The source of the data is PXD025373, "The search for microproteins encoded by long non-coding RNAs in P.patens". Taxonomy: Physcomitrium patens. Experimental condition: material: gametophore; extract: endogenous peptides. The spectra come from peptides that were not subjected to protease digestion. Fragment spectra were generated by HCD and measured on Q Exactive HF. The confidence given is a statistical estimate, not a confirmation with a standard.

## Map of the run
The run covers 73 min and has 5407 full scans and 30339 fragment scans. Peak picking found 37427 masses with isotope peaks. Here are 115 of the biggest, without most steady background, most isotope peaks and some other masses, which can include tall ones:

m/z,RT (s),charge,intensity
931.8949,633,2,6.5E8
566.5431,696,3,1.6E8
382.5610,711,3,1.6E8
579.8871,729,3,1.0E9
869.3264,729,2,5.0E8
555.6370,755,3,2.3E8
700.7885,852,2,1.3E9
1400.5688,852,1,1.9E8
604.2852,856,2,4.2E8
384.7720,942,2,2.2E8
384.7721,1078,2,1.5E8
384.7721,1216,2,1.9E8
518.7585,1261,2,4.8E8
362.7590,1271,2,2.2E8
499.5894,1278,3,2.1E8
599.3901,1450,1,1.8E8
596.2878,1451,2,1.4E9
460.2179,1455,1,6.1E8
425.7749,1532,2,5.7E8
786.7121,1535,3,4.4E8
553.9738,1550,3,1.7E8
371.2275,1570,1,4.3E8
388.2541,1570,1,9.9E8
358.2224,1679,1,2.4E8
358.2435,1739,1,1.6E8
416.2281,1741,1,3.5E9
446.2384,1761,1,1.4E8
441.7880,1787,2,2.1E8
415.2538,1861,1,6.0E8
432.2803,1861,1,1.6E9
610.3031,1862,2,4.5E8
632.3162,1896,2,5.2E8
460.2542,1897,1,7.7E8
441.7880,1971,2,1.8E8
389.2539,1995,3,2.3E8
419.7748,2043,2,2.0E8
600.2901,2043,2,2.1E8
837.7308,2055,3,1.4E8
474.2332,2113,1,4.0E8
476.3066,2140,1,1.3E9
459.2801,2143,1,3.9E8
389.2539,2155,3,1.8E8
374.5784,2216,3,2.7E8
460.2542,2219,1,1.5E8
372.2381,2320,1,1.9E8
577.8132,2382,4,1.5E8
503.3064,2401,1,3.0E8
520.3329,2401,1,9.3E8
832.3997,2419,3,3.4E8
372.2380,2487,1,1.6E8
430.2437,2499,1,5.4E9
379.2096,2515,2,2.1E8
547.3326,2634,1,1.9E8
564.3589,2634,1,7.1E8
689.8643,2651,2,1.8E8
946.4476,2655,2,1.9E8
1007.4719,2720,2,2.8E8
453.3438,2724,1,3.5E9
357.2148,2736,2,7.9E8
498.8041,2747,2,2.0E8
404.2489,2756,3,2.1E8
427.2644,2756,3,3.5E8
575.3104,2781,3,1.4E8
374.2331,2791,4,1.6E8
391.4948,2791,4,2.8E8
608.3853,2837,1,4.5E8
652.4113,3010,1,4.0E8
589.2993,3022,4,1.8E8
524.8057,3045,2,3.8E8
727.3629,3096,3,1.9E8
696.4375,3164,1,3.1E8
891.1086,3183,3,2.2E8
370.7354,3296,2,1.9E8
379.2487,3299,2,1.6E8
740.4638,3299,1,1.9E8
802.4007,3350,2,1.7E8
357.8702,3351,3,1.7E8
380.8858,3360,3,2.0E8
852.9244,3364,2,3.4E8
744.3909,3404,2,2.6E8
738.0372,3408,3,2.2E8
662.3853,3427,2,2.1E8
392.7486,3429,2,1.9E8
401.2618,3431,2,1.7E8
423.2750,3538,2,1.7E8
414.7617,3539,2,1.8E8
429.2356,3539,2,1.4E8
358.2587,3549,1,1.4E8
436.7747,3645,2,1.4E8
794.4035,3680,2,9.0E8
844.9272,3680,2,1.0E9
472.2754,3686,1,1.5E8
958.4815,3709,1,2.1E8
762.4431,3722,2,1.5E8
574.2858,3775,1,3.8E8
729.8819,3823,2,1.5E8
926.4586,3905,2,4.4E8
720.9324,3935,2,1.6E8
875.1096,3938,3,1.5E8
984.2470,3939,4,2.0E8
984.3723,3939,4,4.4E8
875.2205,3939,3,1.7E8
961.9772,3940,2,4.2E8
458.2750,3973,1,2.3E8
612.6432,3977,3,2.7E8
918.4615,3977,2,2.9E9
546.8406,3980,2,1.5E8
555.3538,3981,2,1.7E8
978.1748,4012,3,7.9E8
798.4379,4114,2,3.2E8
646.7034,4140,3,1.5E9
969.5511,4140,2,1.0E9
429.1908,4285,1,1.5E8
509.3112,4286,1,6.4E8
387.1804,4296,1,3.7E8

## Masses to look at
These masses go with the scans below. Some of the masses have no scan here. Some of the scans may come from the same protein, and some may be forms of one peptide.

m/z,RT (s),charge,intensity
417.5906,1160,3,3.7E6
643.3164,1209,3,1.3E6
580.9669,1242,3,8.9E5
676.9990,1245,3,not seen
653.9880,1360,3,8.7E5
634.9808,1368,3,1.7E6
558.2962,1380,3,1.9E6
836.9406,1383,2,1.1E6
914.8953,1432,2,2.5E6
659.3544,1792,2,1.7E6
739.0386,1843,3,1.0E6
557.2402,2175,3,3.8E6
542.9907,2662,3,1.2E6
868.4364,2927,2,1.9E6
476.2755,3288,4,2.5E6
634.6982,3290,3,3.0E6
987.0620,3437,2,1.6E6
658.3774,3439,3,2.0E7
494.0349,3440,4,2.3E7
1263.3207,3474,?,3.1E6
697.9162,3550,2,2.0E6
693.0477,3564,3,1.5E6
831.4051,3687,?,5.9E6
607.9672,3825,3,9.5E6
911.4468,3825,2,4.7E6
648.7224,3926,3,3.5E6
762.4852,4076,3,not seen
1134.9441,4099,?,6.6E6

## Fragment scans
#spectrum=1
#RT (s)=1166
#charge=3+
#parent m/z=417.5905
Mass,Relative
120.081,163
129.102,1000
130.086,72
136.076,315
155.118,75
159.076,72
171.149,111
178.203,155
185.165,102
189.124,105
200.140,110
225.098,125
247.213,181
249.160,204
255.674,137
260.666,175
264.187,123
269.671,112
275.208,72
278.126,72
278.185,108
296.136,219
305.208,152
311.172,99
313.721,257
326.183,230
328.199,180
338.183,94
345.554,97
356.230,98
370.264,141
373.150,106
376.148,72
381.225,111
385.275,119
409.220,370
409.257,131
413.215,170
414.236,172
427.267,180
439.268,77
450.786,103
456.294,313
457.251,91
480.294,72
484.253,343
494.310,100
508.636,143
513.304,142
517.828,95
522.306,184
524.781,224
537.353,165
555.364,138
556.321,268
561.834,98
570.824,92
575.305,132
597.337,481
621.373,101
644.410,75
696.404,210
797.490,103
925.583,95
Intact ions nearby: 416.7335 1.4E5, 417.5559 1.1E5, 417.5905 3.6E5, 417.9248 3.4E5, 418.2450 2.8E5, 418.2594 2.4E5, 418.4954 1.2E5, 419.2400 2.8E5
Assignment: KAGAKVVLASHLG
Match confidence: almost certain, 99%
Ion assignments:
120.081 → b3-H2O++
189.124 → y2+
200.140 → b2+
269.671 → b6-NH3++
278.126 → internal-ASH-H2O
278.185 → b6++
296.136 → internal-ASH
311.172 → b4-NH3+
326.183 → y3+
328.199 → b4+
338.183 → internal-SHL
356.230 → internal-GAKV
409.220 → internal-LASH
413.215 → y4+
439.268 → b5-NH3+
456.294 → b5+
484.253 → y5+
537.353 → b6-H2O+
555.364 → b6+
561.834 → y12++
597.337 → y6+
696.404 → y7+
925.583 → b10+

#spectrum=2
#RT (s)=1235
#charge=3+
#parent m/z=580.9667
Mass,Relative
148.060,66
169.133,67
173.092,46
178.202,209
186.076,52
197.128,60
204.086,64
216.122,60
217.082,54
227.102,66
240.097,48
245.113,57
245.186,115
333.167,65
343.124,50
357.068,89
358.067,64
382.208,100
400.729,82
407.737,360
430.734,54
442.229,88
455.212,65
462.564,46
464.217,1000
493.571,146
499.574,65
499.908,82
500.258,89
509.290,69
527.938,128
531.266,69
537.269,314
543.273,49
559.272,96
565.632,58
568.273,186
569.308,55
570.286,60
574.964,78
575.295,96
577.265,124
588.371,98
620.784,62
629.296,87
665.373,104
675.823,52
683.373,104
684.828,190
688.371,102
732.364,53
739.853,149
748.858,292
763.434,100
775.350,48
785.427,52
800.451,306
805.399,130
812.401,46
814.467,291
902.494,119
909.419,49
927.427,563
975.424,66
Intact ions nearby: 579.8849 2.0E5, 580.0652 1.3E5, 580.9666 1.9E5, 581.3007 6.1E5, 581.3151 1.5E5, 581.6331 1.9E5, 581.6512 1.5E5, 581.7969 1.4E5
Assignment: (pyro)-QQKRGSSGDPESKQLL
Match confidence: almost certain, 99%
Ion assignments:
217.082 → internal-ES
227.102 → internal-PE
240.097 → b2+
245.186 → y2+
407.737 → y7++
442.229 → internal-PESK
455.212 → b9-H2O++
464.217 → b9++
570.286 → internal-PESKQ
574.964 → prec-H2O+++
575.295 → prec-NH3+++
577.265 → b11++
588.371 → y5+
620.784 → b12++
675.823 → b13-H2O++
683.373 → internal-PESKQL
684.828 → b13++
739.853 → b14-H2O++
748.858 → b14++
805.399 → b15++
812.401 → b8+
814.467 → y7+
909.419 → b9-H2O+
927.427 → b9+

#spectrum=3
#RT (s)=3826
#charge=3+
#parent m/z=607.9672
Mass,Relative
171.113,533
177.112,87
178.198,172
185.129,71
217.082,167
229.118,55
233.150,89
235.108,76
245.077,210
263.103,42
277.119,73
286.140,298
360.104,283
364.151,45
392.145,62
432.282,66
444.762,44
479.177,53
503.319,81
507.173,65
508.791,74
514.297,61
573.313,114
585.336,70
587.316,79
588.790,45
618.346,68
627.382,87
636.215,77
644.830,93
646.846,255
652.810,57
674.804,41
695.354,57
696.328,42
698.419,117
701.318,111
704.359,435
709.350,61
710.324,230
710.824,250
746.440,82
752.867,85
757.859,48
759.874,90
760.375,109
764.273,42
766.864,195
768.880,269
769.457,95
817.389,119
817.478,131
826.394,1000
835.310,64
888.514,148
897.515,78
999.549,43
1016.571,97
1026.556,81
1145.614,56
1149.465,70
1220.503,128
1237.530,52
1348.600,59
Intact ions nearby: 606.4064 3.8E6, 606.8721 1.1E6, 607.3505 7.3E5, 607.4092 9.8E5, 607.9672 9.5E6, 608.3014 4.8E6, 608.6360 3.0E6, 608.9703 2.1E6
Assignment: GLDEDFEQAAKDAKALT
Match confidence: almost certain, 99%
Ion assignments:
171.113 → b2+
185.129 → internal-AL
217.082 → internal-DE-CO
229.118 → internal-LD
233.150 → y2+
235.108 → internal-DF-CO
245.077 → internal-DE
263.103 → internal-DF
277.119 → internal-FE
286.140 → b3+
360.104 → internal-DED
392.145 → internal-EDF
432.282 → y4+
444.762 → y9++
503.319 → y5+
507.173 → internal-DEDF
508.791 → y10++
573.313 → y11++
618.346 → y6+
646.846 → y12++
695.354 → y13-H2O++
704.359 → y13++
746.440 → y7+
759.874 → y14-H2O++
760.375 → y14-NH3++
768.880 → y14++
817.389 → y15-H2O++
817.478 → y8+
826.394 → y15++
888.514 → y9+
999.549 → y10-NH3+
1016.571 → y10+
1145.614 → y11+

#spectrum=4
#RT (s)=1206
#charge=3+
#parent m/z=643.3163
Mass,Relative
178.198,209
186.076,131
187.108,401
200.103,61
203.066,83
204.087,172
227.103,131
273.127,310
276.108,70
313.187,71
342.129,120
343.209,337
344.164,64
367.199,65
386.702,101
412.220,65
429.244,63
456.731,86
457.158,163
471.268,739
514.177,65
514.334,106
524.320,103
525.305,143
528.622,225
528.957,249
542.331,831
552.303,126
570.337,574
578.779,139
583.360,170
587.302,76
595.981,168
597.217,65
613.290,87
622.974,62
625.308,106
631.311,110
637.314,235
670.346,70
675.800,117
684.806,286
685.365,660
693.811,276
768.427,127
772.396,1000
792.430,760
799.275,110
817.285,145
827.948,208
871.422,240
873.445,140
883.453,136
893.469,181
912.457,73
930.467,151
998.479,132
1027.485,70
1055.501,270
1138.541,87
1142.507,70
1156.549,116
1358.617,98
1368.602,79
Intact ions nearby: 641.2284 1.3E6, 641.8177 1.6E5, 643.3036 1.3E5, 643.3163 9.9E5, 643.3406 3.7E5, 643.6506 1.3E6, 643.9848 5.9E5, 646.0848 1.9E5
Assignment: KTAQLPEDDGTSDVQRPA
Match confidence: almost certain, 99%
Ion assignments:
187.108 → y2+
200.103 → internal-AQ
203.066 → internal-SD
227.103 → internal-PE
313.187 → internal-AQL
342.129 → internal-PED
343.209 → y3+
386.702 → y7++
412.220 → b4-NH3+
429.244 → b4+
456.731 → y9-H2O++
457.158 → internal-PEDD
471.268 → y4+
514.177 → internal-PEDDG
514.334 → a5+
524.320 → b5-H2O+
525.305 → b5-NH3+
542.331 → b5+
570.337 → y5+
578.779 → b11++
613.290 → b12-H2O++
637.314 → prec-H2O+++
684.806 → y13-H2O++
685.365 → y6+
693.811 → y13++
768.427 → b7+
772.396 → y7+
871.422 → b16++
873.445 → y8+
883.453 → b8+
912.457 → y9-H2O+
930.467 → y9+
998.479 → b9+
1027.485 → y10-H2O+
1055.501 → b10+
1138.541 → b11-H2O+
1142.507 → y11-H2O+
1156.549 → b11+
1358.617 → b13+
1368.602 → y13-H2O+

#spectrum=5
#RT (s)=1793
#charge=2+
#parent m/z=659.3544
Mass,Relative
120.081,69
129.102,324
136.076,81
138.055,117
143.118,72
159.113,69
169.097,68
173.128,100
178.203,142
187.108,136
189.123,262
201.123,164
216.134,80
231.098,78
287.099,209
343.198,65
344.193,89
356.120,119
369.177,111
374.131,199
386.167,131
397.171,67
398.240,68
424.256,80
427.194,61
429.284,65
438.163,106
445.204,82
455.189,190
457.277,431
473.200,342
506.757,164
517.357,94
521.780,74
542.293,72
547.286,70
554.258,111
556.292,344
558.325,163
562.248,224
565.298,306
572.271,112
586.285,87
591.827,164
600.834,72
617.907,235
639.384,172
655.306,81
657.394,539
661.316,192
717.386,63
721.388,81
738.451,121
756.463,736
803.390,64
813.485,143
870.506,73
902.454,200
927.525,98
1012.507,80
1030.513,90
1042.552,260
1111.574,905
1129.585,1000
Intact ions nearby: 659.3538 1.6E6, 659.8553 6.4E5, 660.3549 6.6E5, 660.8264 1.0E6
Assignment: SKGAITVVGGGDSVA
Match confidence: almost certain, 99%
Ion assignments:
159.113 → internal-SV-CO
169.097 → internal-SV-H2O
173.128 → internal-TV-CO
187.108 → internal-SV
189.123 → y2+
201.123 → internal-TV
216.134 → b2+
287.099 → internal-GGGD
343.198 → internal-GAIT
344.193 → b4+
398.240 → b9-H2O++
429.284 → a5+
457.277 → b5+
521.780 → b12++
556.292 → b13-H2O++
558.325 → b6+
562.248 → y7+
565.298 → b13++
639.384 → b7-H2O+
657.394 → b7+
661.316 → y8+
738.451 → b8-H2O+
756.463 → b8+
813.485 → b9+
870.506 → b10+
927.525 → b11+
1042.552 → b12+
1111.574 → b13-H2O+
1129.585 → b13+

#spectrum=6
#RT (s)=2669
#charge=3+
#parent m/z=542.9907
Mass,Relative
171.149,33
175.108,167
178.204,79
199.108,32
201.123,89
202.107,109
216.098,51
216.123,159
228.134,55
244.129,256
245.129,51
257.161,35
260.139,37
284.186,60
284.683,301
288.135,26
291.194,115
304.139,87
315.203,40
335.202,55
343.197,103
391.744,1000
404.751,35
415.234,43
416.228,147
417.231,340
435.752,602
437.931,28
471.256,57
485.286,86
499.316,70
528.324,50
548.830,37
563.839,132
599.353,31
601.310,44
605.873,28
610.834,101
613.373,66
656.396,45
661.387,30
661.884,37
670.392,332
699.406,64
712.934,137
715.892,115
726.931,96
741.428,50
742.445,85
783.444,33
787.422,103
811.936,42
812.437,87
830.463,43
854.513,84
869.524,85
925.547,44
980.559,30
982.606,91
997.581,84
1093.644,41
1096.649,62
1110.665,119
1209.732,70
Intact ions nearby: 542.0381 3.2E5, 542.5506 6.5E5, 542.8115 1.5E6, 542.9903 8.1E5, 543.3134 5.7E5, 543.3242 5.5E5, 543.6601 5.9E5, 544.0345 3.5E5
Assignment: SGVVQKPTKPFVAIVG
Match confidence: highly likely, 90%
Ion assignments:
175.108 → y2+
244.129 → b3+
315.203 → a4+
343.197 → b4+
471.256 → b5+
599.353 → b6+
661.387 → b13-H2O++
661.884 → b13-H2O++ iso1
670.392 → b13++
726.931 → b14++
925.547 → b9+

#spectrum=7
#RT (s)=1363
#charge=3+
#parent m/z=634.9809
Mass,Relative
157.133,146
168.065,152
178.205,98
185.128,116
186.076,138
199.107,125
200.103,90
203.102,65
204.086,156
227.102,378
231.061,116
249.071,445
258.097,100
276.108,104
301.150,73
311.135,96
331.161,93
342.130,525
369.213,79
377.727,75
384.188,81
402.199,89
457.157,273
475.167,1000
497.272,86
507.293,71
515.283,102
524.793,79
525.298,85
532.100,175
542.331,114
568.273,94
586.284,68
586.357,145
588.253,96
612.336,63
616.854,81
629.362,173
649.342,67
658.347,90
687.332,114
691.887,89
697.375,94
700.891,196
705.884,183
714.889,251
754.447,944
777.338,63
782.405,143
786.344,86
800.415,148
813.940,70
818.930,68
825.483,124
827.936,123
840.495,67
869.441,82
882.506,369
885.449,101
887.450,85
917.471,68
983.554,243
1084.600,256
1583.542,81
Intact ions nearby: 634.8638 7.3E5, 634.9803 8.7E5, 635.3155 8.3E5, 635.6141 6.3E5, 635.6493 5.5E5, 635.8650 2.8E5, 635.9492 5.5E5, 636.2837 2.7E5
Assignment: EAQKETLSKTAQLPEDD
Match confidence: almost certain, 99%
Ion assignments:
231.061 → y2-H2O+
249.071 → y2+
301.150 → a3+
311.135 → b3-H2O+
342.130 → internal-PED
457.157 → y4-H2O+
475.167 → y4+
568.273 → b5-H2O+
586.284 → b5+
588.253 → y5+
649.342 → b12-H2O++
658.347 → b12++
687.332 → b6+
705.884 → b13-H2O++
714.889 → b13++
782.405 → b7-H2O+
800.415 → b7+
818.930 → b15-H2O++
827.936 → b15++
869.441 → b8-H2O+
885.449 → b16++
887.450 → b8+
Probably mixed in: AITTGAPAPAAVTK (2+), giving b2+ 185.128, b6+ 515.283, y6+ 586.357, b7+ 612.336, y8+ 754.447, y9+ 825.483, y10+ 882.506, y11+ 983.554, y12+ 1084.600

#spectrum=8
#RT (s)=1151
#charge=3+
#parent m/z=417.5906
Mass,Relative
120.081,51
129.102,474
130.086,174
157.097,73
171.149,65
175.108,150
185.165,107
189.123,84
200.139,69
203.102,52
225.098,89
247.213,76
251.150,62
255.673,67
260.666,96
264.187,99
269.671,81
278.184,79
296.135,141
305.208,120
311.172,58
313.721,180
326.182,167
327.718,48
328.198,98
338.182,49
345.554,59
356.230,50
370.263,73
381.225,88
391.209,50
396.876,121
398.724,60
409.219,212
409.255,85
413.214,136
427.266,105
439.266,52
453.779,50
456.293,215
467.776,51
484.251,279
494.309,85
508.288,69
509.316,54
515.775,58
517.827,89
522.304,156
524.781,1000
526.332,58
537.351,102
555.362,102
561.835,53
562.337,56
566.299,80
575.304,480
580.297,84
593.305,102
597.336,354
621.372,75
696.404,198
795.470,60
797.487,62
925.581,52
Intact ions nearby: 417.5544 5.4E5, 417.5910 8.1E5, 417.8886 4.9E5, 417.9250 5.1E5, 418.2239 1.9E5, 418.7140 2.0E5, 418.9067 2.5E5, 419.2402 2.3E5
Same precursor as scan 1 and at about the same time. The peaks in common include that scan's b10+, y2+, y3+, y4+, y5+, y6+, y7+ and y12++.
Assignment: KAGAKVVLASHLG
Match confidence: almost certain, 99%
Ion assignments:
120.081 → b3-H2O++
189.123 → y2+
200.139 → b2+
269.671 → b6-NH3++
278.184 → b6++
296.135 → internal-ASH
311.172 → b4-NH3+
326.182 → y3+
327.718 → b7++
328.198 → b4+
338.182 → internal-SHL
356.230 → internal-GAKV
409.219 → internal-LASH
413.214 → y4+
439.266 → b5-NH3+
456.293 → b5+
484.251 → y5+
537.351 → b6-H2O+
555.362 → b6+
561.835 → y12++
562.337 → y12++ iso1
597.336 → y6+
696.404 → y7+
795.470 → y8+
925.581 → b10+

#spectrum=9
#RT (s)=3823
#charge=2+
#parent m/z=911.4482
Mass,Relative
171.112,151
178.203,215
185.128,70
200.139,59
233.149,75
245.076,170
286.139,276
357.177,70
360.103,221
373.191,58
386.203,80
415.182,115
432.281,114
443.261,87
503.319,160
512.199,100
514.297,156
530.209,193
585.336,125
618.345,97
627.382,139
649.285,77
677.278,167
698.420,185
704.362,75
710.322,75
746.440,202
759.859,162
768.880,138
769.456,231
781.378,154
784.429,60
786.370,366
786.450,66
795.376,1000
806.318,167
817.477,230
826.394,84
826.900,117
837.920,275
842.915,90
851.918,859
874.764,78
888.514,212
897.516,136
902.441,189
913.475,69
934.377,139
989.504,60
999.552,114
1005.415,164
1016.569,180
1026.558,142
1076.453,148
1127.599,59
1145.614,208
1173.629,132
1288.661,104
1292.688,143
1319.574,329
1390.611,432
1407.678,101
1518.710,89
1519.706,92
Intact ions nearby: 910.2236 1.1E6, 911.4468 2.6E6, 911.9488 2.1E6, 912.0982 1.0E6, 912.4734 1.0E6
The same neutral mass as scan 3, in a different charge state and at about the same time. Recurring here: scan 3's y7+, y8+, y9+, y10+, y11+, y13++, y14++ and y15++.
Assignment: GLDEDFEQAAKDAKALT
Match confidence: almost certain, 99%
Ion assignments:
171.112 → b2+
185.128 → internal-AL
200.139 → internal-AK
233.149 → y2+
245.076 → internal-DE
286.139 → b3+
360.103 → internal-DED
386.203 → internal-AAKD
415.182 → b4+
432.281 → y4+
443.261 → internal-KDAK
503.319 → y5+
512.199 → b5-H2O+
530.209 → b5+
618.345 → y6+
649.285 → a6+
677.278 → b6+
704.362 → y13++
746.440 → y7+
759.859 → b14++
768.880 → y14++
786.370 → b15-H2O++
795.376 → b15++
806.318 → b7+
817.477 → y8+
826.394 → y15++
826.900 → y15++ iso1
842.915 → b16-H2O++
851.918 → b16++
888.514 → y9+
902.441 → prec-H2O++
934.377 → b8+
999.552 → y10-NH3+
1005.415 → b9+
1016.569 → y10+
1076.453 → b10+
1127.599 → y11-H2O+
1145.614 → y11+
1292.688 → y12+
1319.574 → b12+
1390.611 → b13+
1518.710 → b14+
1519.706 → b14+ iso1

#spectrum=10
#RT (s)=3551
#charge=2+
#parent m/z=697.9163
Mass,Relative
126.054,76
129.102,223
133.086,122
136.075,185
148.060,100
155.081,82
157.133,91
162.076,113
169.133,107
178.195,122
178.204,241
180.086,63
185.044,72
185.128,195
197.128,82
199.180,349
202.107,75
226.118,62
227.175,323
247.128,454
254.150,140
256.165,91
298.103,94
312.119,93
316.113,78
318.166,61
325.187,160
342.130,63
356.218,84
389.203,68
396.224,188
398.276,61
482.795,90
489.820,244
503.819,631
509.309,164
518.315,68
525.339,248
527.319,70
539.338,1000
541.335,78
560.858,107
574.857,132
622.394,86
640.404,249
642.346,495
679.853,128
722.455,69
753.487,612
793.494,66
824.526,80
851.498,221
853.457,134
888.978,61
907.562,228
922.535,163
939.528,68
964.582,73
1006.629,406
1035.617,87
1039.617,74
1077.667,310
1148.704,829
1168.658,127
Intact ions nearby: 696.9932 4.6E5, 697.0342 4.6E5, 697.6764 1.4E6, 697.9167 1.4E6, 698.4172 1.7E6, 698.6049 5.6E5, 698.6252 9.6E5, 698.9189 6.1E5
Assignment: LLEGKVLPGVAALD
Match confidence: almost certain, 99%
Ion assignments:
155.081 → internal-PG
157.133 → internal-AL-CO
185.128 → internal-AL
199.180 → a2+
227.175 → b2+
247.128 → y2+
254.150 → internal-PGV
256.165 → internal-AAL
318.166 → y3+
325.187 → internal-PGVA
356.218 → b3+
389.203 → y4+
396.224 → internal-PGVAA
398.276 → internal-GKVL
482.795 → y10-H2O++
503.819 → b10++
509.309 → internal-PGVAAL
539.338 → b11++
541.335 → b5+
574.857 → b12++
622.394 → b6-H2O+
640.404 → b6+
642.346 → y7+
753.487 → b7+
907.562 → b9+
964.582 → y10-H2O+
1006.629 → b10+
1039.617 → y11+
1077.667 → b11+
1148.704 → b12+
1168.658 → y12+

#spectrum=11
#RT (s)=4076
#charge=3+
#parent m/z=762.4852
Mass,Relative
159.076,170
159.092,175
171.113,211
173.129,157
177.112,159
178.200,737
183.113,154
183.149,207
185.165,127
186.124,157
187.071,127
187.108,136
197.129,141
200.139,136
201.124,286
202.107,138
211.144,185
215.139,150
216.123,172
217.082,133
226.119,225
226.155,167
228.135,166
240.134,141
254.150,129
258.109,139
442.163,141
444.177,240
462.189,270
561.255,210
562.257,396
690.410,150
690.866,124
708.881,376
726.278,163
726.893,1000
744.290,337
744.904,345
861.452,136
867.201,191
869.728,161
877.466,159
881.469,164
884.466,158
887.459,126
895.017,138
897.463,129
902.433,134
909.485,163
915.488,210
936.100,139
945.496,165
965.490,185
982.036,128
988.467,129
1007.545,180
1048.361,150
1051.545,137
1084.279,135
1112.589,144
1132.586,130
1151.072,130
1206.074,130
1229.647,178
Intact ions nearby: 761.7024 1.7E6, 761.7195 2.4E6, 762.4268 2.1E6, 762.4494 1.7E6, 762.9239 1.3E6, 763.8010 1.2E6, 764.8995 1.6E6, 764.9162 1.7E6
Assignment: not identified

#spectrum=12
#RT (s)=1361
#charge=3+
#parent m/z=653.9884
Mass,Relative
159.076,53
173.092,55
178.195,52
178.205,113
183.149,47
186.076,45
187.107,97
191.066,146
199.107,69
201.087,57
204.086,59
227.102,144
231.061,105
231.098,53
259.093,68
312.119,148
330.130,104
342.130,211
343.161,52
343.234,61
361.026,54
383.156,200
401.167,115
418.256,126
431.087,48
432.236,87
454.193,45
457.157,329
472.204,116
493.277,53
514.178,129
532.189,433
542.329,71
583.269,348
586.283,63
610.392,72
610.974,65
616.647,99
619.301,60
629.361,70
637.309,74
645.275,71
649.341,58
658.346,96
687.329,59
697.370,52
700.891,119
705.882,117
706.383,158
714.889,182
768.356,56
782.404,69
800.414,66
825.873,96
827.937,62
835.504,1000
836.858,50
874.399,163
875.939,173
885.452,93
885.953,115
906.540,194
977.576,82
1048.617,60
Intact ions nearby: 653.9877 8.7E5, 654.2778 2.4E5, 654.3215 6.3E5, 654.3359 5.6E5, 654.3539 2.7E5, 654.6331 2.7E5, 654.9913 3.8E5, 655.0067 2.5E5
Compared with scan 7, the neutral mass is about 57.02 Da heavier. Recurring here: scan 7's b5+, b6+, b7+, b12++, b13++, b15++ and b16++. Moved by the same mass: that scan's y4+ to 532.189 (y5+ here), y5+ to 645.275 (y6+ here).
Assignment: EAQKETLSKTAQLPEDDG
Match confidence: highly likely, 90%
Ion assignments:
173.092 → a2+
191.066 → y2+
201.087 → b2+
312.119 → b3-NH3+
342.130 → internal-PED
457.157 → internal-PEDD
514.178 → y5-H2O+
532.189 → y5+
586.283 → b5+
610.974 → y17+++
645.275 → y6+
649.341 → b12-H2O++
658.346 → b12++
687.329 → b6+
705.882 → b13-H2O++
706.383 → b13-H2O++ iso1
714.889 → b13++
782.404 → b7-H2O+
800.414 → b7+
827.937 → b15++
885.452 → b16++
885.953 → b16++ iso1
Probably mixed in: EEAAAPGAPVAPVK (2+), giving b2+ 259.093, b3+ 330.130, y3+ 343.234, b4+ 401.167, b5+ 472.204, y6+ 610.392, y9+ 835.504, y10+ 906.540, y11+ 977.576, y12+ 1048.617

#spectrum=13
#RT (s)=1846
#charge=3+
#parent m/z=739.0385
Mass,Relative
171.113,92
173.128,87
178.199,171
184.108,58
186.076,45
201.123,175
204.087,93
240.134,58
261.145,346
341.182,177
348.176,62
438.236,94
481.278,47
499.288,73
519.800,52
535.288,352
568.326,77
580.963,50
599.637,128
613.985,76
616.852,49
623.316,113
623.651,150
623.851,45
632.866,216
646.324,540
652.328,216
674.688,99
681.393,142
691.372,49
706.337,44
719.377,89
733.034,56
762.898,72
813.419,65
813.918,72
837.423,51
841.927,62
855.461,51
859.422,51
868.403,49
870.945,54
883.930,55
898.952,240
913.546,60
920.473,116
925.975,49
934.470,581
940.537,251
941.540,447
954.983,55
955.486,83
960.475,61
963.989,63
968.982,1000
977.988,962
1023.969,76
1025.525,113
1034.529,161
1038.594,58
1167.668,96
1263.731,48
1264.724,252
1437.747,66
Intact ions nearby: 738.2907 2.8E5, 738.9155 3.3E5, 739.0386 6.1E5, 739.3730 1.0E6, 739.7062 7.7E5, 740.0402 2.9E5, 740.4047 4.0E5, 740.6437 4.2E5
Assignment: AVEKAGLADKMSHVSTGGGASLE
Match confidence: almost certain, 99%
Ion assignments:
171.113 → b2+
173.128 → internal-SL-CO
201.123 → internal-SL
261.145 → y2+
348.176 → y3+
481.278 → b5-H2O+
499.288 → b5+
719.377 → b14++
733.034 → prec-H2O+++
762.898 → b15++
813.419 → b16++
813.918 → b16++ iso1
841.927 → b17++
855.461 → b9+
859.422 → y10-H2O+
898.952 → b19++
934.470 → b20++
968.982 → b21-H2O++
977.988 → b21++
1025.525 → b22-H2O++
1034.529 → b22++
1437.747 → b14+

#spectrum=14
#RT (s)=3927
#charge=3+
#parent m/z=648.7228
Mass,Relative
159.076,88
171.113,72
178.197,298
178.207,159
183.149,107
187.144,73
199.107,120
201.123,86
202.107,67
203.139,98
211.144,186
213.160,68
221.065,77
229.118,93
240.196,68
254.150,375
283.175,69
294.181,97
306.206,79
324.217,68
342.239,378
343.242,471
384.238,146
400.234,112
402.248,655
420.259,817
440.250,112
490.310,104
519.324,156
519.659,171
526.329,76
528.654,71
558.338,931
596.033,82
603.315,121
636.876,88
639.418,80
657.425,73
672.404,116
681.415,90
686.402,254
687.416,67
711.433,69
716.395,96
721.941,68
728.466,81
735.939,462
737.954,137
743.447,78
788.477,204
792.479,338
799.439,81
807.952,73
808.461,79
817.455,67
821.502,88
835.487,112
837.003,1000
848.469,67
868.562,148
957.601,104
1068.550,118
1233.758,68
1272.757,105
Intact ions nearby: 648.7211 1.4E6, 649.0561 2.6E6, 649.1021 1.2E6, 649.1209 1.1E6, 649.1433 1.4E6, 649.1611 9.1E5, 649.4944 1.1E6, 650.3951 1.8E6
Assignment: ASLPTIQYLTKAGAKVVLA
Match confidence: almost certain, 99%
Ion assignments:
159.076 → b2+
203.139 → y2+
254.150 → b3-H2O+
440.250 → internal-PTIQ
558.338 → y16+++
596.033 → y17+++
603.315 → internal-PTIQY
657.425 → y7+
672.404 → y13-H2O++
681.415 → y13++
711.433 → y8-NH3+
716.395 → internal-PTIQYL
728.466 → y8+
737.954 → y14++
788.477 → y15++
837.003 → y16++
957.601 → y10+
1233.758 → y12+

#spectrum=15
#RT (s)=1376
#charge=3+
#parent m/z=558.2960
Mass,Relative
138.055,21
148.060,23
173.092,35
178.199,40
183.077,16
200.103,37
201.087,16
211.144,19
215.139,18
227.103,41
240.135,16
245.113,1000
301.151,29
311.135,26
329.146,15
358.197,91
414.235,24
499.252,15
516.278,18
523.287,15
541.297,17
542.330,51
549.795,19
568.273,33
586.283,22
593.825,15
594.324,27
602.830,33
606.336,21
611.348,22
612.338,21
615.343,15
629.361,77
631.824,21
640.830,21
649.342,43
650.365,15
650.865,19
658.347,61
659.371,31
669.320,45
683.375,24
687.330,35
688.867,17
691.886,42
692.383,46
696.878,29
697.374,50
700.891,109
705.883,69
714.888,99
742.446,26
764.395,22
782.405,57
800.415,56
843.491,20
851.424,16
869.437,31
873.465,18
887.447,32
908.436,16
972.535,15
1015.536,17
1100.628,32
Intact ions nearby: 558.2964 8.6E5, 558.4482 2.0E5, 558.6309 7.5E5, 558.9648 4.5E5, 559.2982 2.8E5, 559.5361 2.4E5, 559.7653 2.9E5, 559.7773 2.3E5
Relative to scan 7, this peptide measures about 230.05 Da lighter. Shared peaks include scan 7's b5+, b6+, b7+, b8+ and b13++. Shifted by that mass: that scan's y4+ to 245.113 (y2+ here), y5+ to 358.197 (y3+ here).
Assignment: EAQKETLSKTAQLPE
Match confidence: almost certain, 99%
Ion assignments:
148.060 → y1+
173.092 → a2+
183.077 → b2-H2O+
200.103 → internal-AQ
201.087 → b2+
211.144 → internal-LP
215.139 → internal-TL
227.103 → y2-H2O+
245.113 → y2+
301.151 → a3+
311.135 → b3-H2O+
329.146 → b3+
358.197 → y3+
414.235 → internal-TAQL
549.795 → b10-H2O++
568.273 → b5-H2O+
586.283 → b5+
649.342 → b12-H2O++
658.347 → y6+
669.320 → b6-H2O+
687.330 → b6+
705.883 → b13-H2O++
714.888 → b13++
782.405 → b7-H2O+
800.415 → b7+
869.437 → b8-H2O+
873.465 → y8+
887.447 → b8+
1015.536 → b9+

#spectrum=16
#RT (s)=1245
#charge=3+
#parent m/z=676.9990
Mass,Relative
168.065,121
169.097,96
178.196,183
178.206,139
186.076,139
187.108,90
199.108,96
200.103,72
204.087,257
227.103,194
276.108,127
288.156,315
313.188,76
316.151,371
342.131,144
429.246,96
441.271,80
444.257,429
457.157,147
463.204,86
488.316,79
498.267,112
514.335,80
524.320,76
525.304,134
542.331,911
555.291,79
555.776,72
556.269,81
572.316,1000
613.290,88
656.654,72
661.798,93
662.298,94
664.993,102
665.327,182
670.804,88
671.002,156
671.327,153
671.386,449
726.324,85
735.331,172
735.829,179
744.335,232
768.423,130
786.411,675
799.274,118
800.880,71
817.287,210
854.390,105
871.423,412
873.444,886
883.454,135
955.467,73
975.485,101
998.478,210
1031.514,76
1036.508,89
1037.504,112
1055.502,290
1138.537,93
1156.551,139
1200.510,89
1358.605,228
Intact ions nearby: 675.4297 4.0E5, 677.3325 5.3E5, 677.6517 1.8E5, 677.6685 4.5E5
Compared with scan 4, the neutral mass is about 101.05 Da heavier. Recurring here: that scan's b5+, b7+, b8+, b9+, b10+, b11+, b13+ and b16++. Moved by the same mass: scan 4's y2+ to 288.156 (y3+ here), y3+ to 444.257 (y4+ here), y4+ to 572.316 (y5+ here), y5+ to 671.386 (y6+ here), y6+ to 786.411 (y7+ here).
Assignment: KTAQLPEDDGTSDVQRPAT
Match confidence: almost certain, 99%
Ion assignments:
169.097 → internal-PA
199.108 → internal-PE-CO
200.103 → internal-AQ
227.103 → internal-PE
288.156 → y3+
313.188 → internal-AQL
342.131 → internal-PED
429.246 → b4+
444.257 → y4+
457.157 → internal-PEDD
514.335 → a5+
524.320 → b5-H2O+
525.304 → b5-NH3+
542.331 → b5+
555.291 → y5-NH3+
572.316 → y5+
613.290 → b12-H2O++
670.804 → b13-H2O++
671.002 → prec-H2O+++
671.327 → prec-NH3+++
671.386 → y6+
735.331 → y14-H2O++
735.829 → y14-H2O++ iso1
744.335 → y14++
768.423 → b7+
786.411 → y7+
800.880 → y15++
871.423 → b16++
873.444 → y8+
883.454 → b8+
955.467 → b18++
998.478 → b9+
1031.514 → y10+
1055.502 → b10+
1138.537 → b11-H2O+
1156.551 → b11+
1358.605 → b13+

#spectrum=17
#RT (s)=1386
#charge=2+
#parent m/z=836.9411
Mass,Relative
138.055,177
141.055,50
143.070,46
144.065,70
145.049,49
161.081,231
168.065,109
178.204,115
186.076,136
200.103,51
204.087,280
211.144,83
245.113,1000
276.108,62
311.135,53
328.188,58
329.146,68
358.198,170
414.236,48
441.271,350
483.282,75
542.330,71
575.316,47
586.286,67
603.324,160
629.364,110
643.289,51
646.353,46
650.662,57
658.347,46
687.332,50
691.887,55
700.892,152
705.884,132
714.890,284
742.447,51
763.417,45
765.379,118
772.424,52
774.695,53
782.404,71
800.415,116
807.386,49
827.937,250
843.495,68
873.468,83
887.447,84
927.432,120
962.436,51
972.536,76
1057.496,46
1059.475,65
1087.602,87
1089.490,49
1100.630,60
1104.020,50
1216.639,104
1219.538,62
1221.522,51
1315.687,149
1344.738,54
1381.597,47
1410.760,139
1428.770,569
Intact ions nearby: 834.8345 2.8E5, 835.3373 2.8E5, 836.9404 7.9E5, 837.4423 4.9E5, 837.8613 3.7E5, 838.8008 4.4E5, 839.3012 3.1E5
Same neutral mass as scan 15, at another charge and at about the same time. Shared peaks include that scan's b6+, b7+, b8+, b13++, y2+, y3+, y6+ and y8+.
Assignment: EAQKETLSKTAQLPE
Match confidence: almost certain, 99%
Ion assignments:
200.103 → internal-AQ
211.144 → internal-LP
245.113 → y2+
311.135 → b3-H2O+
329.146 → b3+
358.198 → y3+
414.236 → internal-TAQL
586.286 → b5+
658.347 → y6+
687.332 → b6+
705.884 → b13-H2O++
714.890 → b13++
763.417 → b14++
772.424 → y14++
782.404 → b7-H2O+
800.415 → b7+
827.937 → prec-H2O++
873.468 → y8+
887.447 → b8+
1087.602 → y10+
1216.639 → y11+
1315.687 → b12+
1344.738 → y12+
1410.760 → b13-H2O+
1428.770 → b13+

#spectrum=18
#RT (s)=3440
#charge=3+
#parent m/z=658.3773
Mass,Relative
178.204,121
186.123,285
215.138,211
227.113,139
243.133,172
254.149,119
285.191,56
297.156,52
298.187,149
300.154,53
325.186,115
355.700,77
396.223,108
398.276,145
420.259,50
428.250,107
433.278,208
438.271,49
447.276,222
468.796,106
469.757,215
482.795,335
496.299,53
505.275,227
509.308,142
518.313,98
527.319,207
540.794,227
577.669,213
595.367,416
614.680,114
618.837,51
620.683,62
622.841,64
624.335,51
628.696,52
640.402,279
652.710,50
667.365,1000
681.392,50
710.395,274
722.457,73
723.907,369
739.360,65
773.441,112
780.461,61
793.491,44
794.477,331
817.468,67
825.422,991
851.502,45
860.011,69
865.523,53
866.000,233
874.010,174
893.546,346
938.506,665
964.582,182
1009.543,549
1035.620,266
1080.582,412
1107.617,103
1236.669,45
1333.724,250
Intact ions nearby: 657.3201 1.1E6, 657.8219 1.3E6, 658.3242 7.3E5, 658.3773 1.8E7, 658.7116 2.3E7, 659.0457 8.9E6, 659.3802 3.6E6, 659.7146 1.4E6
Assignment: LEGKVLPGVAALDDVRIHA
Match confidence: almost certain, 99%
Ion assignments:
186.123 → internal-GK
215.138 → a2+
227.113 → y2+
243.133 → b2+
254.149 → internal-PGV
285.191 → internal-GKV
298.187 → y5++
300.154 → b3+
325.186 → internal-PGVA
355.700 → y6++
396.223 → internal-PGVAA
398.276 → internal-GKVL
428.250 → b4+
438.271 → b9-H2O++
447.276 → b9++
469.757 → y8++
482.795 → b10++
496.299 → y4+
505.275 → y9++
509.308 → b5-H2O+
518.313 → b11++
527.319 → b5+
540.794 → y10++
577.669 → y17+++
595.367 → y5+
618.837 → y12++
620.683 → y18+++
640.402 → b6+
667.365 → y13++
710.395 → y6+
723.907 → y14++
773.441 → y15++
794.477 → b8+
817.468 → b16++
825.422 → y7+
866.000 → y17++
874.010 → b17++
893.546 → b9+
938.506 → y8+
964.582 → b10+
1009.543 → y9+
1035.620 → b11+
1080.582 → y10+
1236.669 → y12+
1333.724 → y13+

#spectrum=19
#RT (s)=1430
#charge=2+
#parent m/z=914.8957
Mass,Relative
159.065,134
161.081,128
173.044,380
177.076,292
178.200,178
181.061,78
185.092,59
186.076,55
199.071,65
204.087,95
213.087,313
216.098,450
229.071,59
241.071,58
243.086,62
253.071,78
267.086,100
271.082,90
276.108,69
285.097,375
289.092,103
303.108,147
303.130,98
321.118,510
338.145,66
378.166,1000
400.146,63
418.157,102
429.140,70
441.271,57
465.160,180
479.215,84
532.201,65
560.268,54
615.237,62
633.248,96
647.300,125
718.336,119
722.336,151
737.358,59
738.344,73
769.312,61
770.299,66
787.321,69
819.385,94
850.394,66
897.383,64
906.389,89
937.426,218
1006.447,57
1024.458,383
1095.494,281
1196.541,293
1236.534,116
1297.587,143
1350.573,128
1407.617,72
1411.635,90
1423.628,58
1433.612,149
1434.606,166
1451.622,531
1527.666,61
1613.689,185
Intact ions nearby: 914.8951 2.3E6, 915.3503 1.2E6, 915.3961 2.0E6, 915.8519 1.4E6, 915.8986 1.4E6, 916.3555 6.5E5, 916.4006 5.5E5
Assignment: SQSDNTTASSQKDTPDF
Match confidence: almost certain, 99%
Ion assignments:
185.092 → internal-PD-CO
199.071 → b2-NH3+
213.087 → internal-PD
216.098 → b2+
303.130 → b3+
378.166 → y3+
400.146 → b4-H2O+
418.157 → b4+
479.215 → y4+
532.201 → b5+
615.237 → b6-H2O+
633.248 → b6+
722.336 → y6+
787.321 → b8-H2O+
850.394 → y7+
906.389 → prec-NH3++
937.426 → y8+
1006.447 → y9-H2O+
1024.458 → y9+
1095.494 → y10+
1196.541 → y11+
1297.587 → y12+
1350.573 → b13+
1411.635 → y13+
1423.628 → a14+
1433.612 → b14-H2O+
1434.606 → b14-NH3+
1451.622 → b14+
1613.689 → y15+

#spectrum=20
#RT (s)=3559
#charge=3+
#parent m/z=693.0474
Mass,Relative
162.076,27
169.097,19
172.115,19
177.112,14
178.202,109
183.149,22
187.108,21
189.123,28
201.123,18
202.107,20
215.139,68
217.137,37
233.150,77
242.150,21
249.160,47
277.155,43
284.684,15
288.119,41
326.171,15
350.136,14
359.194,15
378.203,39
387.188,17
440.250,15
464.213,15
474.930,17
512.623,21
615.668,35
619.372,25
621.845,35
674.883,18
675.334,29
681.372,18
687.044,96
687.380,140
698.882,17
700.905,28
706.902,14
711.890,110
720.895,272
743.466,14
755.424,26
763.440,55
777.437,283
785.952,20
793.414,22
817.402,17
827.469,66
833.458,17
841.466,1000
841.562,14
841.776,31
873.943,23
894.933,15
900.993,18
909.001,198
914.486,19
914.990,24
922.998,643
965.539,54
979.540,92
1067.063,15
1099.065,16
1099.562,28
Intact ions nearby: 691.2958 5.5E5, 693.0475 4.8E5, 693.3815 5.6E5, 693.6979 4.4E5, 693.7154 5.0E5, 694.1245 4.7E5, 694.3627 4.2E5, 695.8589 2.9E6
Assignment: ITDDTRIRASLPTIQYLT
Match confidence: highly likely, 90%
Ion assignments:
201.123 → internal-SL
215.139 → b2+
233.150 → y2+
242.150 → internal-IQ
249.160 → internal-YL-CO
277.155 → internal-YL
378.203 → y3-H2O+
440.250 → internal-PTIQ
621.845 → b11++
687.044 → prec-H2O+++
687.380 → prec-NH3+++
711.890 → b13-H2O++
720.895 → b13++
777.437 → b14++
841.466 → b15++
914.486 → b16-NH3++
914.990 → b16-NH3++ iso1
922.998 → b16++
979.540 → b17++

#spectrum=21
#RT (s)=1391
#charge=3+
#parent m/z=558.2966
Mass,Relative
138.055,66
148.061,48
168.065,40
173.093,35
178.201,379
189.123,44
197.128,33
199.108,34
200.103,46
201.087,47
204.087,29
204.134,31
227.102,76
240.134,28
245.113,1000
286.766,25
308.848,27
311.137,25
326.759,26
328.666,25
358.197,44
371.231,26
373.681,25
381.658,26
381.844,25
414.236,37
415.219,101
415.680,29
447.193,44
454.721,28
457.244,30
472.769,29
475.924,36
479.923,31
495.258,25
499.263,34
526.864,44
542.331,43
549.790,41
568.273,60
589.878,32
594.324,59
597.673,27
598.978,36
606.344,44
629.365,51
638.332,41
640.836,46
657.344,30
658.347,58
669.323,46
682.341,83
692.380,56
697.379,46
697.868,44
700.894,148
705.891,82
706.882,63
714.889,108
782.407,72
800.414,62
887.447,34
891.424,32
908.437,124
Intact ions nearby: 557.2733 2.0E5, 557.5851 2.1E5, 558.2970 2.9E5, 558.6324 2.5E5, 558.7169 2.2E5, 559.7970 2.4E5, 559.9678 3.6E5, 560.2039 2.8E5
The same neutral mass as scan 17, at another charge and at about the same time. Shared peaks include that scan's b7+, b8+, b13++, y2+, y3+ and y6+.
Assignment: EAQKETLSKTAQLPE
Match confidence: almost certain, 99%
Ion assignments:
148.061 → y1+
173.093 → a2+
200.103 → internal-AQ
201.087 → b2+
227.102 → y2-H2O+
245.113 → y2+
311.137 → b3-H2O+
358.197 → y3+
414.236 → internal-TAQL
457.244 → b4+
549.790 → b10-H2O++
568.273 → b5-H2O+
658.347 → y6+
669.323 → b6-H2O+
714.889 → b13++
782.407 → b7-H2O+
800.414 → b7+
887.447 → b8+

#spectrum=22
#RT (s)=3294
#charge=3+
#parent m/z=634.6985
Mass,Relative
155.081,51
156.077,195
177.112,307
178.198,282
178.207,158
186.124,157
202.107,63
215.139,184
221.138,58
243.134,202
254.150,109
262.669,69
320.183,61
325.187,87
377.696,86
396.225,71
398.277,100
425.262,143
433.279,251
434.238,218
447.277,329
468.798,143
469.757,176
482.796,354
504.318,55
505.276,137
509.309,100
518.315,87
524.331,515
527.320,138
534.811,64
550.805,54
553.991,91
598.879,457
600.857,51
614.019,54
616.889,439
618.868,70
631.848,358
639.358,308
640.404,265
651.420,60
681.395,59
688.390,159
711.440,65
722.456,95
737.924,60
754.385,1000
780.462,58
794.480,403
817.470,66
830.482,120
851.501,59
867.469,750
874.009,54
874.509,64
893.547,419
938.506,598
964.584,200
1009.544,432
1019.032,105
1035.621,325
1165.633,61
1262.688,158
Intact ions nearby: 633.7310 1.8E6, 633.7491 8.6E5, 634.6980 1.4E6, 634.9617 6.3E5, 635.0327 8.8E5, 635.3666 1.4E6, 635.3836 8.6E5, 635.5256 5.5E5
Compared with scan 18, this peptide measures about 71.04 Da lighter. The peaks in common include scan 18's b9+, b9++, b10+, b10++, b11+, b11++, b16++ and b17++. Moved by the same mass, divided by the ion's charge: scan 18's y2+ to 156.077 (y1+ here), y4+ to 425.262 (y3+ here), y5+ to 524.331 (y4+ here), y5++ to 262.669 (y4++ here), y6+ to 639.358 (y5+ here).
Assignment: LEGKVLPGVAALDDVRIH
Match confidence: almost certain, 99%
Ion assignments:
155.081 → internal-PG
156.077 → y1+
186.124 → internal-GK
215.139 → a2+
243.134 → b2+
254.150 → internal-PGV
262.669 → y4++
320.183 → y5++
325.187 → internal-PGVA
377.696 → y6++
396.225 → internal-PGVAA
398.277 → internal-GKVL
425.262 → y3+
434.238 → y7++
447.277 → b9++
469.757 → y8++
482.796 → b10++
505.276 → y9++
509.309 → b5-H2O+
518.315 → b11++
524.331 → y4+
527.320 → b5+
553.991 → y16+++
631.848 → y12++
639.358 → y5+
640.404 → b6+
688.390 → y13++
737.924 → y14++
754.385 → y6+
794.480 → b8+
817.470 → b16++
830.482 → y16++
867.469 → y7+
874.009 → b17++
874.509 → b17++ iso1
893.547 → b9+
938.506 → y8+
964.584 → b10+
1009.544 → y9+
1035.621 → b11+
1165.633 → y11+
1262.688 → y12+

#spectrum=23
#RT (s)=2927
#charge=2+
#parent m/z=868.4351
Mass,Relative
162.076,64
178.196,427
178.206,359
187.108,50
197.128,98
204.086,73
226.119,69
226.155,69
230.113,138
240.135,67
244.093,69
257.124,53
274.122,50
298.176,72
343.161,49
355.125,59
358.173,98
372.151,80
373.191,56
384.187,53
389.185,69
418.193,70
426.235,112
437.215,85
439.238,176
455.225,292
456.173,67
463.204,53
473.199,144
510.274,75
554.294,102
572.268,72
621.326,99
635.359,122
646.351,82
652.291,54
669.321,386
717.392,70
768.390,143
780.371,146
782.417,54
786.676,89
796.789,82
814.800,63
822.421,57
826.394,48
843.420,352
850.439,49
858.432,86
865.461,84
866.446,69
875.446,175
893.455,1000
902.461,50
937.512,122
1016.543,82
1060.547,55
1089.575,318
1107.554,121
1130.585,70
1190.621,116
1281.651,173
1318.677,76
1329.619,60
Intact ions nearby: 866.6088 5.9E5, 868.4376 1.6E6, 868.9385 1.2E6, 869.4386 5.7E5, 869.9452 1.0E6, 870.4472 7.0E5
Assignment: APASQPPMIPVTQQDVG
Match confidence: highly likely, 90%
Ion assignments:
240.135 → b3+
298.176 → internal-PVT
343.161 → internal-QDV
358.173 → internal-TQQ
372.151 → internal-QQD
384.187 → internal-PASQ
418.193 → y4+
426.235 → internal-PVTQ
437.215 → b5-H2O+
439.238 → internal-PPMI
455.225 → b5+
473.199 → internal-TQQD
554.294 → internal-PVTQQ
635.359 → internal-PPMIPV
669.321 → internal-PVTQQD
780.371 → b8+
826.394 → y8-NH3+
843.420 → y8+
865.461 → a9+
875.446 → b9-H2O+
893.455 → b9+
1089.575 → b11+
1190.621 → b12+
1281.651 → y12+
1318.677 → b13+

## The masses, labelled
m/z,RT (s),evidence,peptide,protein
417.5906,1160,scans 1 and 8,KAGAKVVLASHLG,Phosphoglycerate kinase (A0A7I4AIP7)
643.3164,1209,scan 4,KTAQLPEDDGTSDVQRPA,Phosphoglycerate kinase (A0A7I4AIP7)
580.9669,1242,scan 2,(pyro)-QQKRGSSGDPESKQLL,Uncharacterized protein (A9SI59)
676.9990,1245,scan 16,KTAQLPEDDGTSDVQRPAT,Phosphoglycerate kinase (A0A7I4AIP7)
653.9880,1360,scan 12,EAQKETLSKTAQLPEDDG,Phosphoglycerate kinase (A0A7I4AIP7)
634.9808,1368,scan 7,EAQKETLSKTAQLPEDD,Phosphoglycerate kinase (A0A7I4AIP7)
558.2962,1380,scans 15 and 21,EAQKETLSKTAQLPE,Phosphoglycerate kinase (A0A7I4AIP7)
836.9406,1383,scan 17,EAQKETLSKTAQLPE,Phosphoglycerate kinase (A0A7I4AIP7)
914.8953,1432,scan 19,SQSDNTTASSQKDTPDF,Uncharacterized protein (A9SI59)
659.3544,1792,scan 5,SKGAITVVGGGDSVA,Phosphoglycerate kinase (A0A7I4AIP7)
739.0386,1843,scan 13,AVEKAGLADKMSHVSTGGGASLE,Phosphoglycerate kinase (A0A7I4AIP7)
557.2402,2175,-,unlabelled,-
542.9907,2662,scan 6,SGVVQKPTKPFVAIVG,Phosphoglycerate kinase (A0A7I4AIP7)
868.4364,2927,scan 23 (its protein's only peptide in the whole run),APASQPPMIPVTQQDVG,PRA1 family protein (A9SVV2) (rests on one peptide)
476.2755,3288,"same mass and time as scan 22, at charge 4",LEGKVLPGVAALDDVRIH,Phosphoglycerate kinase (A0A7I4AIP7)
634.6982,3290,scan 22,LEGKVLPGVAALDDVRIH,Phosphoglycerate kinase (A0A7I4AIP7)
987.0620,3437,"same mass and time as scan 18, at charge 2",LEGKVLPGVAALDDVRIHA,Phosphoglycerate kinase (A0A7I4AIP7)
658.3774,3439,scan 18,LEGKVLPGVAALDDVRIHA,Phosphoglycerate kinase (A0A7I4AIP7)
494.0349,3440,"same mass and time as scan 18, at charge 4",LEGKVLPGVAALDDVRIHA,Phosphoglycerate kinase (A0A7I4AIP7)
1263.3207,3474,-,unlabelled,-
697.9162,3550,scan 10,LLEGKVLPGVAALD,Phosphoglycerate kinase (A0A7I4AIP7)
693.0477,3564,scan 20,ITDDTRIRASLPTIQYLT,Phosphoglycerate kinase (A0A7I4AIP7)
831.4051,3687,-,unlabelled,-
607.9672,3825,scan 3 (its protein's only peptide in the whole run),GLDEDFEQAAKDAKALT,ACB domain-containing protein (A0A2K1JHC9) (rests on one peptide)
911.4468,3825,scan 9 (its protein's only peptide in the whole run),GLDEDFEQAAKDAKALT,ACB domain-containing protein (A0A2K1JHC9) (rests on one peptide)
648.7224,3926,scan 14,ASLPTIQYLTKAGAKVVLA,Phosphoglycerate kinase (A0A7I4AIP7)
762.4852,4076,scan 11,unlabelled,-
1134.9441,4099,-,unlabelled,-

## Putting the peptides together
- Scans 1, 4, 5, 6, 7, 8, 10, 12, 13, 14, 15, 16, 17, 18, 20, 21 and 22: 14 peptides of Phosphoglycerate kinase (LOC112290663, A0A7I4AIP7). These scans cover residues 163-189, 227-257, 376-391 and 540-597 of its 597 residues.
- Scans 2 and 19: 2 peptides of Uncharacterized protein (LOC112293114, A9SI59). These scans cover residues 55-70 and 187-203 of its 203 residues.